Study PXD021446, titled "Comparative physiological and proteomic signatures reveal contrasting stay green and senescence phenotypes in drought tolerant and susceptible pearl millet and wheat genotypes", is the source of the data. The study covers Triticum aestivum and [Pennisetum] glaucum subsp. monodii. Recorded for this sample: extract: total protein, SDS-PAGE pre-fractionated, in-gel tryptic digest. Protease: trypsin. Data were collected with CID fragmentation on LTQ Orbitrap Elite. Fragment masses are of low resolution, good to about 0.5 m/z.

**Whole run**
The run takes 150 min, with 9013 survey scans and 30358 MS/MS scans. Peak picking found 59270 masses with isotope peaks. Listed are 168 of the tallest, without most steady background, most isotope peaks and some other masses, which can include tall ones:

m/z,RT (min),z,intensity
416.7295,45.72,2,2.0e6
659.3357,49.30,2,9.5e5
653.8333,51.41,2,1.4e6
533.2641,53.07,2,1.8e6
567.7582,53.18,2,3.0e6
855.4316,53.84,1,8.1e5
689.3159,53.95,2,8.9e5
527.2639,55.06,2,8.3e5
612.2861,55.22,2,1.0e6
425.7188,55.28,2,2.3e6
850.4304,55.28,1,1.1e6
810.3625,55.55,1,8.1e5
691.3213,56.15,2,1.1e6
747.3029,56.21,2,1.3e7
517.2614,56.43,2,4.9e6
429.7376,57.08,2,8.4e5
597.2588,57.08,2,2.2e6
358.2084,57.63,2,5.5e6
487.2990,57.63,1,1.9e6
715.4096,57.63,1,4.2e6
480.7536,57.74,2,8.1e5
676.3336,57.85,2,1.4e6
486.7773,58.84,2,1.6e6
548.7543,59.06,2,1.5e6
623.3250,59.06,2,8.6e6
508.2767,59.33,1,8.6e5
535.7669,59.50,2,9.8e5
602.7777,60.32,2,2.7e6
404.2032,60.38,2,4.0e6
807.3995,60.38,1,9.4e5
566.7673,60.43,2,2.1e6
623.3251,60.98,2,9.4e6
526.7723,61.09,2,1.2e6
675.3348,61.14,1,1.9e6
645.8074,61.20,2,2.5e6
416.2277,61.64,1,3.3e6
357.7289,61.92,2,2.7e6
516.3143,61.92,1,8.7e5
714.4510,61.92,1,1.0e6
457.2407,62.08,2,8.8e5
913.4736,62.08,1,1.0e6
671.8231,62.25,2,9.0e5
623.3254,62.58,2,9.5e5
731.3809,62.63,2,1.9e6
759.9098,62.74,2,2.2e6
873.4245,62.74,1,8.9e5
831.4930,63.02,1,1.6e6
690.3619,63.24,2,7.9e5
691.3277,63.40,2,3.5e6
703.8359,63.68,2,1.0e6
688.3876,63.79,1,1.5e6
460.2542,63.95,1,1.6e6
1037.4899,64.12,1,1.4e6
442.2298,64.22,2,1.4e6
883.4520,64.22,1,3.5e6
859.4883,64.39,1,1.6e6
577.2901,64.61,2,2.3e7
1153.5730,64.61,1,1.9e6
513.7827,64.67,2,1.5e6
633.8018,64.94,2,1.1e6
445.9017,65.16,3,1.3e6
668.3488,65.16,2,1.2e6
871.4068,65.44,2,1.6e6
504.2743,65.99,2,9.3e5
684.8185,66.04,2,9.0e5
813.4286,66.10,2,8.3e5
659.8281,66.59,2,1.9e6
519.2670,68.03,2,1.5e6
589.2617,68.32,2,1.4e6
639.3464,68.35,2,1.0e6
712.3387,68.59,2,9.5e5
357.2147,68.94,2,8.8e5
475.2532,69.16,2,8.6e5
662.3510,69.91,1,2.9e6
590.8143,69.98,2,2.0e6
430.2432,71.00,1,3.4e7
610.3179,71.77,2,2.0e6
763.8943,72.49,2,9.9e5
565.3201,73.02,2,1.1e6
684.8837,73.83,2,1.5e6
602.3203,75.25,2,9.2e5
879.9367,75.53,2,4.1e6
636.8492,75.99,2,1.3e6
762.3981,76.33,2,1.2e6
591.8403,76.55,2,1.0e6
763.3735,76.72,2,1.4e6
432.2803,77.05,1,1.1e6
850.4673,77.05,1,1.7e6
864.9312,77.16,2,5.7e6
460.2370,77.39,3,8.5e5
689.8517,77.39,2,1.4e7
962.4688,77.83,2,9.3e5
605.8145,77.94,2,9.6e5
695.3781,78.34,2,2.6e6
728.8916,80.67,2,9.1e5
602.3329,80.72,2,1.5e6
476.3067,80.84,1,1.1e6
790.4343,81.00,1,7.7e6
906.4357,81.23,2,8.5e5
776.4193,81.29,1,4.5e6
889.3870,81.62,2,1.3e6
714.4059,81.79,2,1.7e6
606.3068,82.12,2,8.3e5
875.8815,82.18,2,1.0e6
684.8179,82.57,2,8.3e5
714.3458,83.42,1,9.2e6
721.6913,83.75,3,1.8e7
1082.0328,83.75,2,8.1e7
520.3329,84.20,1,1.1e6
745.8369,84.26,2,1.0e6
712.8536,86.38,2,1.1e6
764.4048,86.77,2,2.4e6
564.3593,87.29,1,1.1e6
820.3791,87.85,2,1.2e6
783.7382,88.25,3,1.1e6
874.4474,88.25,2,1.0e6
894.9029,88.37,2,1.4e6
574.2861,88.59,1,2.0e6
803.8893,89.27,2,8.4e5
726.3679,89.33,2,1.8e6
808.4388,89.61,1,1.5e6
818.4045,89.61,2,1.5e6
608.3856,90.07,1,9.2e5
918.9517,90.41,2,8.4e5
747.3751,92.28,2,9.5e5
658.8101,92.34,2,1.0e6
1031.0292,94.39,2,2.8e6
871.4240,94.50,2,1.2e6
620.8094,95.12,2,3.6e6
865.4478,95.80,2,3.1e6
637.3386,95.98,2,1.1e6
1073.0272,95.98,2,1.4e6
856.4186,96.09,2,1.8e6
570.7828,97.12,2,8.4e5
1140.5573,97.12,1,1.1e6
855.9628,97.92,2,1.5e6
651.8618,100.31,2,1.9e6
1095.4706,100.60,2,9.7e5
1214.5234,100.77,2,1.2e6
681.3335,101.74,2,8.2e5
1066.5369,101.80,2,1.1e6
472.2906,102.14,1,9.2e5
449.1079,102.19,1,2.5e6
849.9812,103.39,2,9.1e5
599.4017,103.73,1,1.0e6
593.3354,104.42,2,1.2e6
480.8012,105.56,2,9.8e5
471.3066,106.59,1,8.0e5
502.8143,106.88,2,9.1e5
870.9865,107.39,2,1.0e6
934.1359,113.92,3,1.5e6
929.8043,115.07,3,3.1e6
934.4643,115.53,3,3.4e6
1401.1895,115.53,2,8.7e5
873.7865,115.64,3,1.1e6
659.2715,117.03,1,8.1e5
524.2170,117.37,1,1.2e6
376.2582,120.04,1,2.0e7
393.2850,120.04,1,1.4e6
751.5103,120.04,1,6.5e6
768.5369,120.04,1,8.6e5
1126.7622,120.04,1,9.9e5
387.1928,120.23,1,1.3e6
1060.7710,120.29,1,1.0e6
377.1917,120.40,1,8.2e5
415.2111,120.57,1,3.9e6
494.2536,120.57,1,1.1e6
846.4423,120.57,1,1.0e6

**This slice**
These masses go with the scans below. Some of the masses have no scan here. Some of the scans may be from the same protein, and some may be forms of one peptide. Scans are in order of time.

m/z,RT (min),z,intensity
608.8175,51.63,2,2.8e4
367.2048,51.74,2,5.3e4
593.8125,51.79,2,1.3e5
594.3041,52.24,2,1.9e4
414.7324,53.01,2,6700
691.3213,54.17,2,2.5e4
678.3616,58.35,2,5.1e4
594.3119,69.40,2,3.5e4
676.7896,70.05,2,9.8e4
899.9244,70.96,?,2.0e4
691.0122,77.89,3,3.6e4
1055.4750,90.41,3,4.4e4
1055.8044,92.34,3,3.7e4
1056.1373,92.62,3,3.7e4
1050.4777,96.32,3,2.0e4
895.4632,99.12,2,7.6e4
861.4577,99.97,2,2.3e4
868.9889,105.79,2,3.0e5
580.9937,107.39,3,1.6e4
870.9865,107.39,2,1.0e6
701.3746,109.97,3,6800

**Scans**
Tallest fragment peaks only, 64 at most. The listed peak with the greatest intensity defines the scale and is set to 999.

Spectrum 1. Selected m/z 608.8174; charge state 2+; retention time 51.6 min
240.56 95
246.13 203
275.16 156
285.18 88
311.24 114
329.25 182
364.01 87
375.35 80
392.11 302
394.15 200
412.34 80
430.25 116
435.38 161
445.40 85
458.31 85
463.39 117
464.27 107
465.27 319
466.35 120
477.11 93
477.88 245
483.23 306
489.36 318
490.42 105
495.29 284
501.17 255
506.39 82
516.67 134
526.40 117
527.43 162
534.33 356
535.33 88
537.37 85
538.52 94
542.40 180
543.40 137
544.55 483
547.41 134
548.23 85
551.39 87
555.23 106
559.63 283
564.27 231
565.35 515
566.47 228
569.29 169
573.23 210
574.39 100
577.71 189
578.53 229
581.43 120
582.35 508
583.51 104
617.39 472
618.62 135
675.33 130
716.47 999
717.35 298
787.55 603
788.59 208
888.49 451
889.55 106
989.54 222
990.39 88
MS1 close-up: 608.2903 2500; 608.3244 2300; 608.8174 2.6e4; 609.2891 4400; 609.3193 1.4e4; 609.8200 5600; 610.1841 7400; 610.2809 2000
Peptide call: AGVTTAVQNEAR [0.99]
What each peak is: {"246.13": "y(2)", "375.35": "y(3)", "489.36": "y(4)", "617.39": "y(5)", "716.47": "y(6)", "787.55": "y(7)", "888.49": "y(8)", "989.54": "y(9)", "329.25": "b(4)", "430.25": "b(5)", "501.17": "b(6)", "311.24": "b(4)-H2O", "412.34": "b(5)-H2O", "483.23": "b(6)-H2O", "582.35": "b(7)-H2O", "490.42": "y(4) iso1", "583.51": "b(7)-H2O iso1", "717.35": "y(6) iso1", "788.59": "y(7) iso1", "889.55": "y(8) iso1", "990.39": "y(9) iso1"}

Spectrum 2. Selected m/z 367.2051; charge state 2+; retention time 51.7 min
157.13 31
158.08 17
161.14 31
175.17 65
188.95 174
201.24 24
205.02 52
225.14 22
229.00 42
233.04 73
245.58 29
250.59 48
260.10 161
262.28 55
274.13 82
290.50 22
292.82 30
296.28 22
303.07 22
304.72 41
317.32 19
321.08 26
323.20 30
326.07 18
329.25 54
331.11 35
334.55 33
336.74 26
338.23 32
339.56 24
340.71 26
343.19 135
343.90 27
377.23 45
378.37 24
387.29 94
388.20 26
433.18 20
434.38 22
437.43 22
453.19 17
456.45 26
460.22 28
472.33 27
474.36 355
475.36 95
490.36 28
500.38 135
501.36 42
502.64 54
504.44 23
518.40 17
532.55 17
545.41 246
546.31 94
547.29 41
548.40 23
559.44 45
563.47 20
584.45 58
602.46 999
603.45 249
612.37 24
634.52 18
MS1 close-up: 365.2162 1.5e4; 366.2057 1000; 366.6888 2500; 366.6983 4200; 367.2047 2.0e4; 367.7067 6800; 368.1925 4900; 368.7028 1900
Peptide call: MGASLVR [0.95]
What each peak is: {"175.17": "y(1)", "274.13": "y(2)", "387.29": "y(3)", "474.36": "y(4)", "545.41": "y(5)", "602.46": "y(6)", "188.95": "b(2)", "260.10": "b(3)", "460.22": "b(5)", "559.44": "b(6)", "584.45": "y(6)-H2O", "329.25": "b(4)-H2O", "161.14": "a(2)", "388.20": "y(3) iso1", "475.36": "y(4) iso1", "546.31": "y(5) iso1", "603.45": "y(6) iso1"}

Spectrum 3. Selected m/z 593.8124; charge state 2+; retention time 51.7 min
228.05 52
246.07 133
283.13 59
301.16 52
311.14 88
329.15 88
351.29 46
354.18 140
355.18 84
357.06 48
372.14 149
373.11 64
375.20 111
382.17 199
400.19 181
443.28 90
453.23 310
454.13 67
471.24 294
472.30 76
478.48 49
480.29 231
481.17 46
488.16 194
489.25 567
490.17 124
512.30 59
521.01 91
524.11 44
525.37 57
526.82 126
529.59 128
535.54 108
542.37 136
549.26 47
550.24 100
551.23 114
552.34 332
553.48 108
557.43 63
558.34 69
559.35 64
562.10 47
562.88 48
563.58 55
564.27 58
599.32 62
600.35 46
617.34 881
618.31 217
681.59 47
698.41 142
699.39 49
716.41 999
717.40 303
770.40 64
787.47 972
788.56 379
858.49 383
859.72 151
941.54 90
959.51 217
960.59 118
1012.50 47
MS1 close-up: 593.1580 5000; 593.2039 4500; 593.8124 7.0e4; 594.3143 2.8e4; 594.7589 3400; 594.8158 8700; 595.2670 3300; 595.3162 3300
Peptide call: AGVTAAVQNEAR [0.99]
What each peak is: {"246.07": "y(2)", "375.20": "y(3)", "489.25": "y(4)", "617.34": "y(5)", "716.41": "y(6)", "787.47": "y(7)", "858.49": "y(8)", "959.51": "y(9)", "480.29": "y(9)²⁺", "558.34": "y(11)²⁺", "329.15": "b(4)", "400.19": "b(5)", "471.24": "b(6)", "698.41": "b(8)", "941.54": "b(10)", "1012.50": "b(11)", "599.32": "y(5)-H2O", "770.40": "y(7)-NH3", "311.14": "b(4)-H2O", "382.17": "b(5)-H2O", "453.23": "b(6)-H2O", "552.34": "b(7)-H2O", "301.16": "a(4)", "443.28": "a(6)", "542.37": "a(7)", "454.13": "b(6)-H2O iso1", "490.17": "y(4) iso1", "553.48": "b(7)-H2O iso1", "618.31": "y(5) iso1", "717.40": "y(6) iso1", "788.56": "y(7) iso1", "960.59": "y(9) iso1"}

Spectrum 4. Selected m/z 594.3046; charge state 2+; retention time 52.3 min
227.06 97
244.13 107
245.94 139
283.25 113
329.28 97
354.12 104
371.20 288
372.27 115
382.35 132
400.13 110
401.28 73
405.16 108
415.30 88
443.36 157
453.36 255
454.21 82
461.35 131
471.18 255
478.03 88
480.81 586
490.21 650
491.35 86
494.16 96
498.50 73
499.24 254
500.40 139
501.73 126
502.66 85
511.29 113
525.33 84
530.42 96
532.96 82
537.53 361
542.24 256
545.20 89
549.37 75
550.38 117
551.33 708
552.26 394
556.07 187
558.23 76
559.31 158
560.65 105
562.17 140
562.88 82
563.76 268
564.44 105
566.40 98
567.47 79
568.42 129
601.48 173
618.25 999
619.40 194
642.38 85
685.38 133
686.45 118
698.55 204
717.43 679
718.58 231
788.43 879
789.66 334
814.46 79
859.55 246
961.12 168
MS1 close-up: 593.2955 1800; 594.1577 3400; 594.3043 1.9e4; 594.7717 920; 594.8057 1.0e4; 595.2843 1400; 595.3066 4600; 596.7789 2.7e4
Relative to scan 3, this peptide measures about 0.98 Da heavier. Recurring here: that scan's b(4), b(5), b(6) and b(8).
Peptide call: AGVTAAVQN[Deamidated]EAR [0.95]
What each peak is: {"490.21": "y(4)", "618.25": "y(5)", "717.43": "y(6)", "788.43": "y(7)", "859.55": "y(8)", "480.81": "y(9)²⁺", "530.42": "y(10)²⁺", "329.28": "b(4)", "400.13": "b(5)", "471.18": "b(6)", "698.55": "b(8)", "382.35": "b(5)-H2O", "453.36": "b(6)-H2O", "454.21": "b(6)-H2O iso1", "491.35": "y(4) iso1", "619.40": "y(5) iso1", "718.58": "y(6) iso1"}

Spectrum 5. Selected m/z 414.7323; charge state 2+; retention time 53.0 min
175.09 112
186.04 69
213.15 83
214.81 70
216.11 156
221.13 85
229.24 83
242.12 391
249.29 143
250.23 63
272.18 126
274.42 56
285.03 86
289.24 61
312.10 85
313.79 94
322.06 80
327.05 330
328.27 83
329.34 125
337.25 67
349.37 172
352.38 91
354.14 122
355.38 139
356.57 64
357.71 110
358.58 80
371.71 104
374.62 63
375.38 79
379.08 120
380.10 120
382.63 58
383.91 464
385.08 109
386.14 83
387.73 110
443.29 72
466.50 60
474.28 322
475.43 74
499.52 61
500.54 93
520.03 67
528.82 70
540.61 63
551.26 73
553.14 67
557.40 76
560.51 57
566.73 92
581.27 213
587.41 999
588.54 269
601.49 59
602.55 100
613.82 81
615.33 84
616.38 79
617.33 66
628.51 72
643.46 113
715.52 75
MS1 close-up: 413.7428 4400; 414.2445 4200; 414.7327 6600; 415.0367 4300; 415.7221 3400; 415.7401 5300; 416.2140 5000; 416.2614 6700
Peptide call: IETVNPR [0.40] / IGASIDPR [0.15] / other [0.45]
What each peak is (first sequence): {"175.09": "y(1)", "272.18": "y(2)", "443.29": "b(4)", "557.40": "b(5)"}

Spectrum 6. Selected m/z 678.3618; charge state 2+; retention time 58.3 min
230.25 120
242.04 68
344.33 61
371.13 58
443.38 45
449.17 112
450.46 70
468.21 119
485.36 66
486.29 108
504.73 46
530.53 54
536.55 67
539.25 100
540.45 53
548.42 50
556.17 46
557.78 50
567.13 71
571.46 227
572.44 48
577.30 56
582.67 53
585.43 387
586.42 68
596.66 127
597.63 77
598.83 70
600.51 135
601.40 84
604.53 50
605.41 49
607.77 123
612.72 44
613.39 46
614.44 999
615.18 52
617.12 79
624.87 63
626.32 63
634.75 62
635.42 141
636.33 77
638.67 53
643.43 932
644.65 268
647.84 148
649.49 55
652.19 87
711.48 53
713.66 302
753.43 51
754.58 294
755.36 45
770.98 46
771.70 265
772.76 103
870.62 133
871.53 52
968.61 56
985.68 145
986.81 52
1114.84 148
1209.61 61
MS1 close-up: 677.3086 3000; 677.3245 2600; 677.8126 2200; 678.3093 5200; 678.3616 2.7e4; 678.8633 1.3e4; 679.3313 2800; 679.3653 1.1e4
Peptide call: AAVEDVQPEK[Carbamyl]VK [0.90]
What each peak is: {"643.43": "y(5)", "771.70": "y(6)", "870.62": "y(7)", "985.68": "y(8)", "1114.84": "y(9)", "607.77": "y(10)²⁺", "371.13": "b(4)", "486.29": "b(5)", "585.43": "b(6)", "713.66": "b(7)", "1209.61": "b(11)", "753.43": "y(6)-H2O", "754.58": "y(6)-NH3", "968.61": "y(8)-NH3", "468.21": "b(5)-H2O", "586.42": "b(6) iso1", "772.76": "y(6) iso1", "871.53": "y(7) iso1", "986.81": "y(8) iso1"}

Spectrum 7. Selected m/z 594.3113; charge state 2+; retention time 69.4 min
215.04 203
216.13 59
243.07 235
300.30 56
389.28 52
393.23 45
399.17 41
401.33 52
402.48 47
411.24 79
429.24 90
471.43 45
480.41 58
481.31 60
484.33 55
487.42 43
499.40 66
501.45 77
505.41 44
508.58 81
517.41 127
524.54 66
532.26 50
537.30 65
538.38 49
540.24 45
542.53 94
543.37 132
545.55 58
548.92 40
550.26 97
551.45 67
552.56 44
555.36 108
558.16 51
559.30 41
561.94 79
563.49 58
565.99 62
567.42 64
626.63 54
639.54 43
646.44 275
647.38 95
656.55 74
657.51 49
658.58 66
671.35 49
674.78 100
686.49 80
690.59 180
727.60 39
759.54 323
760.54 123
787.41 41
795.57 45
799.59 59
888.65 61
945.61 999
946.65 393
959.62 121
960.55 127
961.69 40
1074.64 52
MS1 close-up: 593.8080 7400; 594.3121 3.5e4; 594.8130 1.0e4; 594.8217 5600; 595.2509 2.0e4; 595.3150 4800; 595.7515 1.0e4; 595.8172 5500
Peptide call: LEGELEQLEK [0.99]
What each peak is: {"389.28": "y(3)", "517.41": "y(4)", "646.44": "y(5)", "759.54": "y(6)", "888.65": "y(7)", "945.61": "y(8)", "1074.64": "y(9)", "243.07": "b(2)", "300.30": "b(3)", "429.24": "b(4)", "542.53": "b(5)", "671.35": "b(6)", "799.59": "b(7)", "499.40": "y(4)-H2O", "411.24": "b(4)-H2O", "401.33": "a(4)", "647.38": "y(5) iso1", "760.54": "y(6) iso1", "946.65": "y(8) iso1"}

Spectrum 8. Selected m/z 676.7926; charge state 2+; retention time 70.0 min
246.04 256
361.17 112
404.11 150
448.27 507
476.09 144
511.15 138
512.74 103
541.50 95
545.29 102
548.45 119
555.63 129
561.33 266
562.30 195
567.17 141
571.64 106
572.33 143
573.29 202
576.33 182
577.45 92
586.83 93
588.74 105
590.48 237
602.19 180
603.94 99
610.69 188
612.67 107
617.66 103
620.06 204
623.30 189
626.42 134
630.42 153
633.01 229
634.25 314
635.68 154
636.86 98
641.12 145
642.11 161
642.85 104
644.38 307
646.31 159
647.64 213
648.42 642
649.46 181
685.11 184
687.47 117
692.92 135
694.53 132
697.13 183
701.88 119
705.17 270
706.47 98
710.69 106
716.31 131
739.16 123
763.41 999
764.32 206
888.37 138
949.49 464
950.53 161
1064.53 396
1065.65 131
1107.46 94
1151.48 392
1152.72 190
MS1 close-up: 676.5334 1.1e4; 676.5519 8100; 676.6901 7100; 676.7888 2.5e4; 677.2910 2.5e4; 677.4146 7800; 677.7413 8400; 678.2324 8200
Peptide call: NSSDWDSLSDAR [0.99]
What each peak is: {"361.17": "y(3)", "448.27": "y(4)", "561.33": "y(5)", "648.42": "y(6)", "763.41": "y(7)", "949.49": "y(8)", "1064.53": "y(9)", "1151.48": "y(10)", "576.33": "y(10)²⁺", "620.06": "y(11)²⁺", "404.11": "b(4)", "1107.46": "b(10)", "630.42": "y(6)-H2O", "572.33": "b(5)-H2O", "573.29": "b(5)-NH3", "888.37": "b(8)-NH3", "649.46": "y(6) iso1", "764.32": "y(7) iso1", "950.53": "y(8) iso1", "1065.65": "y(9) iso1"}

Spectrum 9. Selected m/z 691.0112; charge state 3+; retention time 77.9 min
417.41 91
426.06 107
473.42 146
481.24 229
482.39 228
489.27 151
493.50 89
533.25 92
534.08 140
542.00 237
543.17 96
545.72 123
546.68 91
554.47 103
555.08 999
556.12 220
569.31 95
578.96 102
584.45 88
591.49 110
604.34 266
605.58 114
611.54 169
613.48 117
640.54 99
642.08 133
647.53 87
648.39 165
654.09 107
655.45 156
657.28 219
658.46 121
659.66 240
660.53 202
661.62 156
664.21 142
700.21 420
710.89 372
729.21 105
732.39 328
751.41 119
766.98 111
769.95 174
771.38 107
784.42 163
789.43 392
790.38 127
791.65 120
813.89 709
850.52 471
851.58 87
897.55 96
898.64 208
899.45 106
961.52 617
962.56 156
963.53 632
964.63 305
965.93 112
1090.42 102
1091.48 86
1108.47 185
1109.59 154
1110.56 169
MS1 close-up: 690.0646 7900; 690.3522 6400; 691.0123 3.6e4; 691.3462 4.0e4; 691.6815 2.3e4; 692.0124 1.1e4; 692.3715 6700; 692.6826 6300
Peptide call: GLLHSDQVLFN[Deamidated]GGGADNTVR [0.98]
What each peak is: {"489.27": "y(4)", "604.34": "y(5)", "732.39": "y(7)", "789.43": "y(8)", "961.52": "y(10)", "481.24": "y(10)²⁺", "1108.47": "y(11)", "555.08": "y(11)²⁺", "611.54": "y(12)²⁺", "751.41": "b(7)", "850.52": "b(8)", "963.53": "b(9)", "1110.56": "b(10)", "613.48": "b(11)²⁺", "642.08": "b(12)²⁺", "771.38": "y(8)-H2O", "790.38": "y(8) iso1", "851.58": "b(8) iso1", "962.56": "y(10) iso1", "964.63": "b(9) iso1", "1109.59": "y(11) iso1"}

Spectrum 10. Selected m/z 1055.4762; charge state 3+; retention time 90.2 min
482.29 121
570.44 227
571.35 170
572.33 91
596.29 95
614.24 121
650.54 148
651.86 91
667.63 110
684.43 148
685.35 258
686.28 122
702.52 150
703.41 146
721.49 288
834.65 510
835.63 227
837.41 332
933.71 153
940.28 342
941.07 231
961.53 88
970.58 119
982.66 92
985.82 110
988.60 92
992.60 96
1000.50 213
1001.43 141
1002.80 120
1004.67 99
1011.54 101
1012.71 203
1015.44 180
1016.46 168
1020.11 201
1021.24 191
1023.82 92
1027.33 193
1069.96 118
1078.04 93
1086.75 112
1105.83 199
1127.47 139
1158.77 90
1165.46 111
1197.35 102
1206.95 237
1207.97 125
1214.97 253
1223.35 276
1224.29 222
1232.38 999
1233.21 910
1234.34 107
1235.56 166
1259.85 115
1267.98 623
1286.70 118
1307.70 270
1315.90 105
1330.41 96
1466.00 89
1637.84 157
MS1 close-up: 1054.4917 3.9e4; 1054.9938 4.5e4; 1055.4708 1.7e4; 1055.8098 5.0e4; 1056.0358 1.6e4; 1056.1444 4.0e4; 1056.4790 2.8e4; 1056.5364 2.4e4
Peptide call: SGGDNSLAPLDTGTPNGFDNAYYTNLM[Oxidation]SQK [0.90]
What each peak is: {"837.41": "y(7)", "1000.50": "y(8)", "834.65": "y(14)²⁺", "940.28": "y(16)²⁺", "1069.96": "y(19)²⁺", "1127.47": "y(20)²⁺", "1232.38": "y(22)²⁺", "1267.98": "y(23)²⁺", "1027.33": "b(11)", "1286.70": "b(14)", "1214.97": "b(24)²⁺", "614.24": "b(7)-NH3", "685.35": "b(8)-NH3", "992.60": "b(21)-H2O²⁺", "686.28": "b(8)-NH3 iso1"}

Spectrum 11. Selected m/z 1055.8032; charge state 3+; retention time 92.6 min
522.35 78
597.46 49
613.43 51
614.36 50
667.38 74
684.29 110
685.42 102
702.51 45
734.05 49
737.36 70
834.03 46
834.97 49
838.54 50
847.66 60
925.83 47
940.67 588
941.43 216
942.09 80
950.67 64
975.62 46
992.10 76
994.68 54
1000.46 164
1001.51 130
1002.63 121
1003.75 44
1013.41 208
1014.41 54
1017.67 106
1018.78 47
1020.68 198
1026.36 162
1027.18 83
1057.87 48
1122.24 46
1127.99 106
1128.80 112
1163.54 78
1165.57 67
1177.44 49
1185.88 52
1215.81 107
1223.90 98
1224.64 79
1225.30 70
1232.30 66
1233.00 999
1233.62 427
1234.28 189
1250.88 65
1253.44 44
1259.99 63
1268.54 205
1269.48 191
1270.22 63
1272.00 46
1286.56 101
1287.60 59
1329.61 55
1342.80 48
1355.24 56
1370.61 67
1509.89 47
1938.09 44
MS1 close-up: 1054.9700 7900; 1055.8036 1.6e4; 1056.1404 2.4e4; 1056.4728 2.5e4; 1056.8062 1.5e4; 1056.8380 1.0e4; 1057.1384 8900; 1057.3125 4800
Relative to scan 10, this peptide measures about 0.98 Da heavier. Shared peaks include that scan's b(14), y(8) and y(16)²⁺.
Peptide call: SGGDNSLAPLDTGTPN[Deamidated]GFDNAYYTNLM[Oxidation]SQK [0.65] / SGGDNSLAPLDTGTPNGFDN[Deamidated]AYYTNLM[Oxidation]SQK [0.15] / other [0.20]
What each peak is (first sequence): {"1000.46": "y(8)", "1163.54": "y(9)", "1234.28": "y(10)", "940.67": "y(16)²⁺", "1233.00": "y(22)²⁺", "1286.56": "b(14)", "1215.81": "b(24)²⁺", "684.29": "b(8)-H2O", "1223.90": "y(22)-H2O²⁺ or y(22)-NH3²⁺", "1268.54": "b(14)-H2O or y(23)²⁺", "1001.51": "y(8) iso1", "1287.60": "b(14) iso1"}

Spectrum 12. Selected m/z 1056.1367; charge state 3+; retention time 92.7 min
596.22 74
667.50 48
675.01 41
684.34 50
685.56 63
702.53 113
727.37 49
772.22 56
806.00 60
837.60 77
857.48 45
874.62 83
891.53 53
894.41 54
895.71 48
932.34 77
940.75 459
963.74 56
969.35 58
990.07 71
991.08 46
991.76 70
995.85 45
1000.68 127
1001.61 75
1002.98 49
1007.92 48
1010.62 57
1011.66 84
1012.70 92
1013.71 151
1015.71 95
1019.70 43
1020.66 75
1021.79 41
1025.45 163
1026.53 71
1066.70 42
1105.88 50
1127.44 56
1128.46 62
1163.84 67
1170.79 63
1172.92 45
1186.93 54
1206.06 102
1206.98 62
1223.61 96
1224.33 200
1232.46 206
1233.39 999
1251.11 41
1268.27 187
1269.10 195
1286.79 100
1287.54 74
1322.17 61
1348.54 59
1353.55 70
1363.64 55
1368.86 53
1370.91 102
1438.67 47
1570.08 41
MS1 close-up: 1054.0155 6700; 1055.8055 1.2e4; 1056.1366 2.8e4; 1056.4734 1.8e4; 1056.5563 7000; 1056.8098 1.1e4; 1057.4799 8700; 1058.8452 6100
Peptide call: SGGDNSLAPLDTGTPN[Deamidated]GFDNAYYTNLM[Oxidation]SQK selected as M+1 [0.80] / other [0.20]
What each peak is: {"837.60": "y(7)", "1000.68": "y(8)", "1163.84": "y(9)", "940.75": "y(16)²⁺", "1019.70": "y(18)²⁺", "1232.46": "y(22)²⁺", "1268.27": "y(23)²⁺", "702.53": "b(8)", "1286.79": "b(14)", "1001.61": "y(8) iso1"}

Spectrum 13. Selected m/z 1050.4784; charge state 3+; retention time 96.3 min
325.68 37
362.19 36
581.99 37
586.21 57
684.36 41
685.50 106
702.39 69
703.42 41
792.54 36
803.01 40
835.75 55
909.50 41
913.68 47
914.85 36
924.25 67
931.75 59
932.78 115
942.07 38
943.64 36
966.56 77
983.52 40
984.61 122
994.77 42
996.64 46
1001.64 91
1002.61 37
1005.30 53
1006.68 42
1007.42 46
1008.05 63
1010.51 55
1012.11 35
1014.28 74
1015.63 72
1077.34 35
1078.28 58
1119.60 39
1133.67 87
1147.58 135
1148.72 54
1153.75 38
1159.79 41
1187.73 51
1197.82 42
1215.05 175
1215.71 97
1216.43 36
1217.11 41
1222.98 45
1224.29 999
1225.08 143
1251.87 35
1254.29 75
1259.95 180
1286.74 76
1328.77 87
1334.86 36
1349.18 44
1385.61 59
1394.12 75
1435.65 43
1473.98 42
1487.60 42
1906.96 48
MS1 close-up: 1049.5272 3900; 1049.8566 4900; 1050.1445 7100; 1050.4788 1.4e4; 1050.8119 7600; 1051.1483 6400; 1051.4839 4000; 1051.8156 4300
Peptide call: SGGDNSLAPLDTGTPNGFDNAYYTNLMSQK selected as M+1 [0.85] / other [0.15]
What each peak is: {"362.19": "y(3)", "984.61": "y(8)", "1147.58": "y(9)", "1224.29": "y(22)²⁺", "1259.95": "y(23)²⁺", "702.39": "b(8)", "1286.74": "b(14)", "1001.64": "b(21)²⁺", "1328.77": "b(26)²⁺", "1394.12": "b(27)²⁺", "684.36": "b(8)-H2O", "685.50": "b(8)-NH3", "1010.51": "b(11)-NH3", "1215.05": "b(24)²⁺ or y(22)-H2O²⁺", "1148.72": "y(9) iso1"}

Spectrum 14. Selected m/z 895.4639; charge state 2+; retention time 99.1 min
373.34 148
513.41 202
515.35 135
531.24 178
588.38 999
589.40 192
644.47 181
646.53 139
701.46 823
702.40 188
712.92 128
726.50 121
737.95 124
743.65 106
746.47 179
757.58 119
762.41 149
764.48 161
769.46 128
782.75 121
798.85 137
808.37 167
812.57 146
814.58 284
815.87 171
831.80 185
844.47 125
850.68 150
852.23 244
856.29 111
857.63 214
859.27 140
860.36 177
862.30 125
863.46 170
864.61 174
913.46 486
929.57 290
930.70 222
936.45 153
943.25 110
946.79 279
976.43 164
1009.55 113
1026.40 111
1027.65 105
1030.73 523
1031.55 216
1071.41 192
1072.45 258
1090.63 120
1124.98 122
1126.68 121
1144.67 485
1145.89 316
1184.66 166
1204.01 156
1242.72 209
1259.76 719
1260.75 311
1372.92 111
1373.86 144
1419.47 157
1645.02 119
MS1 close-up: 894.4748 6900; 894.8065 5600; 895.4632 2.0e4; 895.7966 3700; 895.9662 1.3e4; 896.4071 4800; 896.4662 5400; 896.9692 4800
Peptide call: ASSGDLDNTDIISQILK [0.99]
What each peak is: {"373.34": "y(3)", "588.38": "y(5)", "701.46": "y(6)", "814.58": "y(7)", "929.57": "y(8)", "1030.73": "y(9)", "1144.67": "y(10)", "1259.76": "y(11)", "1372.92": "y(12)", "531.24": "b(6)", "976.43": "b(10)", "1126.68": "y(10)-H2O", "1071.41": "b(11)-H2O", "1072.45": "b(11)-NH3", "589.40": "y(5) iso1", "702.40": "y(6) iso1", "930.70": "y(8) iso1", "1031.55": "y(9) iso1", "1260.75": "y(11) iso1"}

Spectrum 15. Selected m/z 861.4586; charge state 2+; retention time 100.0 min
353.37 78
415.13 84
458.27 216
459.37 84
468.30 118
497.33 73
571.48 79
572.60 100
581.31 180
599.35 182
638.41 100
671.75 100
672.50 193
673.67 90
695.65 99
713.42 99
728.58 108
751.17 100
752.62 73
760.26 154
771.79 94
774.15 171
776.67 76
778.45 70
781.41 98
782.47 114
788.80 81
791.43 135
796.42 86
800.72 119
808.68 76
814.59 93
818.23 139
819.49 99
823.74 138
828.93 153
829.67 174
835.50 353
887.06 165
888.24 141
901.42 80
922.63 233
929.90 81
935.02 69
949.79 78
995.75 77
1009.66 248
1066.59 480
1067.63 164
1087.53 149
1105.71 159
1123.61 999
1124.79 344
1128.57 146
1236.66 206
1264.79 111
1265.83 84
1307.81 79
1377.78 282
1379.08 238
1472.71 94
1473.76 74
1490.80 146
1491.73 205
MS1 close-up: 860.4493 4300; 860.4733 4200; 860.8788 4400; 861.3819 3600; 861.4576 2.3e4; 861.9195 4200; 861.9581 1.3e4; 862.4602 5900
Peptide call: DSIVALGGSSYDVLLGR [0.99]
What each peak is: {"672.50": "y(6)", "835.50": "y(7)", "922.63": "y(8)", "1009.66": "y(9)", "1066.59": "y(10)", "1123.61": "y(11)", "1236.66": "y(12)", "1307.81": "y(13)", "415.13": "b(4)", "599.35": "b(6)", "713.42": "b(8)", "1377.78": "b(14)", "1490.80": "b(15)", "468.30": "b(5)-H2O", "581.31": "b(6)-H2O", "638.41": "b(7)-H2O", "782.47": "b(9)-H2O", "1472.71": "b(15)-H2O", "571.48": "a(6)", "458.27": "y(4) or a(5)", "673.67": "y(6) iso1", "1067.63": "y(10) iso1", "1124.79": "y(11) iso1", "1473.76": "b(15)-H2O iso1"}

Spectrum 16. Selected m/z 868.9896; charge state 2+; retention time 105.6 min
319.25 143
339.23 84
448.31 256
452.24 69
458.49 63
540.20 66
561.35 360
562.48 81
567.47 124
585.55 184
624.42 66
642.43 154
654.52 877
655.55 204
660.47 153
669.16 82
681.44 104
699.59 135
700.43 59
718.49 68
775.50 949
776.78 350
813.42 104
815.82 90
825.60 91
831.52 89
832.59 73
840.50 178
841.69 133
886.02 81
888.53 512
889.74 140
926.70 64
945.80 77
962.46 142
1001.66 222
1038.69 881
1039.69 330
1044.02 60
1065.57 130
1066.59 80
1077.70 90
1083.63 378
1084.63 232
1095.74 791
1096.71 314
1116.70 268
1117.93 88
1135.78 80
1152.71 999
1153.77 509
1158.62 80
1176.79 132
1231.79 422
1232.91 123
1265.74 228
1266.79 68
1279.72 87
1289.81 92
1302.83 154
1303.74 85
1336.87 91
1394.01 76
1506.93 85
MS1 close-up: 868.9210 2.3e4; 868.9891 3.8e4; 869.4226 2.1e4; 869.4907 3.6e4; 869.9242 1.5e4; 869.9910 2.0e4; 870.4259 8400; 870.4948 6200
Peptide call: DSVVALGGPTWPVLLGR [0.99]
What each peak is: {"458.49": "y(4)", "654.52": "y(6)", "840.50": "y(7)", "1038.69": "y(9)", "1095.74": "y(10)", "1152.71": "y(11)", "1265.74": "y(12)", "1336.87": "y(13)", "669.16": "y(13)²⁺", "718.49": "y(14)²⁺", "585.55": "b(6)", "642.43": "b(7)", "699.59": "b(8)", "1083.63": "b(11)", "1279.72": "b(13)", "1077.70": "y(10)-H2O", "1135.78": "y(11)-NH3", "567.47": "b(6)-H2O", "624.42": "b(7)-H2O", "681.44": "b(8)-H2O", "1065.57": "b(11)-H2O", "655.55": "y(6) iso1", "700.43": "b(8) iso1", "1039.69": "y(9) iso1", "1066.59": "b(11)-H2O iso1", "1084.63": "b(11) iso1", "1096.71": "y(10) iso1", "1153.77": "y(11) iso1", "1266.79": "y(12) iso1"}

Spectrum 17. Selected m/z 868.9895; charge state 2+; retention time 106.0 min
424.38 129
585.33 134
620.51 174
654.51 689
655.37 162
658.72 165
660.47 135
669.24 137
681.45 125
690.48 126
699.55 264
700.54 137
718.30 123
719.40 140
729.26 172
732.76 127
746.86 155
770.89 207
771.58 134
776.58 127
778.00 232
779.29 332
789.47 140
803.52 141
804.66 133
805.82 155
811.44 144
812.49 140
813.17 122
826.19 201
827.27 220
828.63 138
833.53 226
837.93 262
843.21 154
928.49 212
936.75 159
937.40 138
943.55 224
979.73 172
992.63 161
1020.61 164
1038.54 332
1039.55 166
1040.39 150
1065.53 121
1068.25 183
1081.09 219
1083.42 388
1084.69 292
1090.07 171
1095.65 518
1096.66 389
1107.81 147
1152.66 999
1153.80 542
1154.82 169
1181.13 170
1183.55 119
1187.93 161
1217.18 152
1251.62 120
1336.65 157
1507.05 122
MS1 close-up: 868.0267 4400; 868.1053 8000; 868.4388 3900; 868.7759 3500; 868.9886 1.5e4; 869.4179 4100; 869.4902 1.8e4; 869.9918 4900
The same precursor as scan 16 and at about the same time. Recurring here: that scan's b(6), b(8), b(11), y(6), y(9), y(10), y(11) and y(13).
Peptide call: DSVVALGGPTWPVLLGR [0.90]
What each peak is: {"654.51": "y(6)", "1038.54": "y(9)", "1095.65": "y(10)", "1152.66": "y(11)", "1336.65": "y(13)", "811.44": "y(16)²⁺", "585.33": "b(6)", "699.55": "b(8)", "1083.42": "b(11)", "1020.61": "y(9)-H2O", "681.45": "b(8)-H2O", "1065.53": "b(11)-H2O", "655.37": "y(6) iso1", "700.54": "b(8) iso1", "1039.55": "y(9) iso1", "1096.66": "y(10) iso1", "1153.80": "y(11) iso1"}

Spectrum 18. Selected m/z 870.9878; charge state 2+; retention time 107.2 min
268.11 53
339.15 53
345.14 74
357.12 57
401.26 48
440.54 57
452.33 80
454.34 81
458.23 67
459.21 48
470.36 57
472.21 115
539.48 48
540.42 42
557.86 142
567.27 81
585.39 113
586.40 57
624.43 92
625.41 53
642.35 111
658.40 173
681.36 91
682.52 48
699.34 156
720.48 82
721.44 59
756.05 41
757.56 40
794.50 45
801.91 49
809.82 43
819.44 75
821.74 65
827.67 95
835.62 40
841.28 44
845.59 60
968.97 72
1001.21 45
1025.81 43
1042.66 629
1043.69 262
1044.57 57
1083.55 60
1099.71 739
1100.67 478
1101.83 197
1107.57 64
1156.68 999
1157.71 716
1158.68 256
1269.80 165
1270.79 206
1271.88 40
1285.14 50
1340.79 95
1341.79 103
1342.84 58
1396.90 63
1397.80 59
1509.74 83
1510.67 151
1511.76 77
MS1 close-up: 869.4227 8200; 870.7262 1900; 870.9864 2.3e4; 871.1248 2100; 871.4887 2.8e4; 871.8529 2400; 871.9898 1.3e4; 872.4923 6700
Peptide call: DSVVALGGPTWTVLLGR [0.99]
What each peak is: {"345.14": "y(3)", "458.23": "y(4)", "658.40": "y(6)", "1042.66": "y(9)", "1099.71": "y(10)", "1156.68": "y(11)", "1269.80": "y(12)", "1340.79": "y(13)", "720.48": "y(14)²⁺", "401.26": "b(4)", "472.21": "b(5)", "585.39": "b(6)", "642.35": "b(7)", "699.34": "b(8)", "1083.55": "b(11)", "1396.90": "b(14)", "1509.74": "b(15)", "539.48": "y(5)-H2O", "454.34": "b(5)-H2O", "567.27": "b(6)-H2O", "624.43": "b(7)-H2O", "681.36": "b(8)-H2O", "586.40": "b(6) iso1", "682.52": "b(8)-H2O iso1", "1043.69": "y(9) iso1", "1100.67": "y(10) iso1", "1157.71": "y(11) iso1", "1397.80": "b(14) iso1"}

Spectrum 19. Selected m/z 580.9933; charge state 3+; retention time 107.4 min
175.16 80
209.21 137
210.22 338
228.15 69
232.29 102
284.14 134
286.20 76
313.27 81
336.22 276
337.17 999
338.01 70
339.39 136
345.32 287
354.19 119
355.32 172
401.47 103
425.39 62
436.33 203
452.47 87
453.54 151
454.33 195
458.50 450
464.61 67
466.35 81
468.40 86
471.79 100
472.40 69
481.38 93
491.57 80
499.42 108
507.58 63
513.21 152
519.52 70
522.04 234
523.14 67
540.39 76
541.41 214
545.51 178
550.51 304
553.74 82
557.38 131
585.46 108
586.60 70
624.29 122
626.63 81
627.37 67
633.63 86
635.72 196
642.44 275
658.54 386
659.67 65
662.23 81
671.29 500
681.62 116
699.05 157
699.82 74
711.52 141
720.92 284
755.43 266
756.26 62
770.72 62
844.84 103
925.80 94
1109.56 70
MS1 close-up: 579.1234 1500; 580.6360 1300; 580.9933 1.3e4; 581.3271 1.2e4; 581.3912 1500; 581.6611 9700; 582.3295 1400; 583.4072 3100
Same neutral mass as scan 18, at another charge and at about the same time. Shared peaks include that scan's b(5), b(6), b(7), y(3), y(4), y(6) and y(14)²⁺.
Peptide call: DSVVALGGPTWTVLLGR [0.99]
What each peak is: {"232.29": "y(2)", "345.32": "y(3)", "458.50": "y(4)", "658.54": "y(6)", "522.04": "y(9)²⁺", "550.51": "y(10)²⁺", "635.72": "y(12)²⁺", "671.29": "y(13)²⁺", "720.92": "y(14)²⁺", "472.40": "b(5)", "585.46": "b(6)", "642.44": "b(7)", "699.05": "b(14)²⁺", "755.43": "b(15)²⁺", "540.39": "y(5)-NH3", "541.41": "y(10)-H2O²⁺", "626.63": "y(12)-H2O²⁺", "711.52": "y(14)-H2O²⁺", "454.33": "b(5)-H2O", "633.63": "b(13)-H2O²⁺", "557.38": "y(5) or a(6)", "659.67": "y(6) iso1"}

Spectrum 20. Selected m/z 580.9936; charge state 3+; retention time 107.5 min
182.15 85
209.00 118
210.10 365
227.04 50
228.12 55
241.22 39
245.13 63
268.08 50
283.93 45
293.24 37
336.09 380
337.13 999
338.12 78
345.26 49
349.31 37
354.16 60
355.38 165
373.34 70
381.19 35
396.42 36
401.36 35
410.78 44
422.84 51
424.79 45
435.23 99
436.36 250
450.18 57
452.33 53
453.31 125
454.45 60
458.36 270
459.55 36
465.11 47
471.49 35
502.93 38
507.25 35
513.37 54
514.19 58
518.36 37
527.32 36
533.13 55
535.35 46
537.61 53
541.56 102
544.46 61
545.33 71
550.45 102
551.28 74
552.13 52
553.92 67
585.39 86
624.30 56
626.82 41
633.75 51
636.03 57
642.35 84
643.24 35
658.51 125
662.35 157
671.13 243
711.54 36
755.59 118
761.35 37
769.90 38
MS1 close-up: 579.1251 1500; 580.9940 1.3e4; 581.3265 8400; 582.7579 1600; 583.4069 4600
The same precursor as scan 19 and at about the same time. The peaks in common include that scan's b(6), b(15)²⁺, y(3), y(4), y(6), y(10)²⁺ and y(13)²⁺.
Peptide call: DSVVALGGPTWTVLLGR [0.98]
What each peak is: {"345.26": "y(3)", "458.36": "y(4)", "658.51": "y(6)", "550.45": "y(10)²⁺", "671.13": "y(13)²⁺", "401.36": "b(4)", "585.39": "b(6)", "755.59": "b(15)²⁺", "541.56": "y(10)-H2O²⁺", "642.35": "b(7) or b(13)²⁺", "459.55": "y(4) iso1"}

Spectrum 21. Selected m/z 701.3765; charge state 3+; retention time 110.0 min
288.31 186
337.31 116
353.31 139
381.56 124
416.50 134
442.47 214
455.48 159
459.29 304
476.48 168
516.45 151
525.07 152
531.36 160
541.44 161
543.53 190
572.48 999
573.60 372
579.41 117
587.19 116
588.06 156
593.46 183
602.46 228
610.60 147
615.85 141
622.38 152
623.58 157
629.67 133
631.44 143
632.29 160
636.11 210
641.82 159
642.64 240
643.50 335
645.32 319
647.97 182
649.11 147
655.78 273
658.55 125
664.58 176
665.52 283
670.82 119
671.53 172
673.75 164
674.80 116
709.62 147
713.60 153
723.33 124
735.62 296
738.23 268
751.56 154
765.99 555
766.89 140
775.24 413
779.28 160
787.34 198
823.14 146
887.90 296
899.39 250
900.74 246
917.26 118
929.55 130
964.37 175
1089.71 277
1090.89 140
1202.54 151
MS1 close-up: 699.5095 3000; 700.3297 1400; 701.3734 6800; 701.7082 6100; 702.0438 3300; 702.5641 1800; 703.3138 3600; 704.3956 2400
Peptide call: ASSGDLDNTDIISQILK[Carbamyl]LR [0.40] / other [0.60]
What each peak is: {"288.31": "y(2)", "459.29": "y(3)", "572.48": "y(4)", "531.36": "b(6)", "1089.71": "b(11)", "1202.54": "b(12)", "645.32": "b(13)²⁺", "709.62": "b(14)²⁺", "765.99": "b(15)²⁺", "900.74": "y(7) or y(15)²⁺", "573.60": "y(4) iso1", "1090.89": "b(11) iso1"}

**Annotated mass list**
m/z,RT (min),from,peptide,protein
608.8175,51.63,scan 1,AGVTTAVQNEAR,a variant or close relative of Peroxidase (C6ES53)
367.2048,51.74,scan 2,MGASLVR,Peroxidase (C6ES53)
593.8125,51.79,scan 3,AGVTAAVQNEAR,Peroxidase (C6ES53)
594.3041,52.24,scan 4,AGVTAAVQN[Deamidated]EAR,Peroxidase (C6ES53)
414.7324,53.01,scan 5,IETVNPR (only a guess),-
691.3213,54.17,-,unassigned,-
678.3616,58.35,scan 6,AAVEDVQPEK[Carbamyl]VK,oligopeptidase A (A0A9R1LEP1)
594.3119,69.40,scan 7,LEGELEQLEK,oligopeptidase A (A0A9R1LEP1)
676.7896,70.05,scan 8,NSSDWDSLSDAR,oligopeptidase A (A0A9R1LEP1)
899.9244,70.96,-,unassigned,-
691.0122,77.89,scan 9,GLLHSDQVLFN[Deamidated]GGGADNTVR,Peroxidase (C6ES53)
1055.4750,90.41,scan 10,SGGDNSLAPLDTGTPNGFDNAYYTNLM[Oxidation]SQK,Peroxidase (C6ES53)
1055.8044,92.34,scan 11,SGGDNSLAPLDTGTPN[Deamidated]GFDNAYYTNLM[Oxidation]SQK (site uncertain),Peroxidase (C6ES53)
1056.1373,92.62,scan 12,SGGDNSLAPLDTGTPN[Deamidated]GFDNAYYTNLM[Oxidation]SQK selected as M+1 (uncertain),"Peroxidase (C6ES53), if the peptide is right"
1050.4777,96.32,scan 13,SGGDNSLAPLDTGTPNGFDNAYYTNLMSQK selected as M+1,Peroxidase (C6ES53)
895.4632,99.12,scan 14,ASSGDLDNTDIISQILK,oligopeptidase A (A0A9R1LEP1)
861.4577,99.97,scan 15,DSIVALGGSSYDVLLGR,a variant or close relative of Peroxidase (C6ES53)
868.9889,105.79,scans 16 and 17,DSVVALGGPTWPVLLGR,a variant or close relative of Peroxidase (C6ES53)
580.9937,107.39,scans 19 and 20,DSVVALGGPTWTVLLGR,Peroxidase (C6ES53)
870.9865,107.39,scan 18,DSVVALGGPTWTVLLGR,Peroxidase (C6ES53)
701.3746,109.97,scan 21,ASSGDLDNTDIISQILK[Carbamyl]LR (only a guess),"oligopeptidase A (A0A9R1LEP1), if the peptide is right"

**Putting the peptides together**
- Scans 1, 2, 3, 4, 9, 10, 11, 13, 15, 16, 17, 18, 19 and 20: 8 peptides of Peroxidase (LOC123043705, C6ES53, Triticum aestivum) or of its close relatives. Scan 12 may belong here too.
- Scans 6, 7, 8 and 14: 4 peptides of oligopeptidase A (CFC21_090638, A0A9R1LEP1, Triticum aestivum). These scans cover residues 104-113, 154-165, 185-196 and 320-336 of its 765 residues. Scan 21 may belong here too.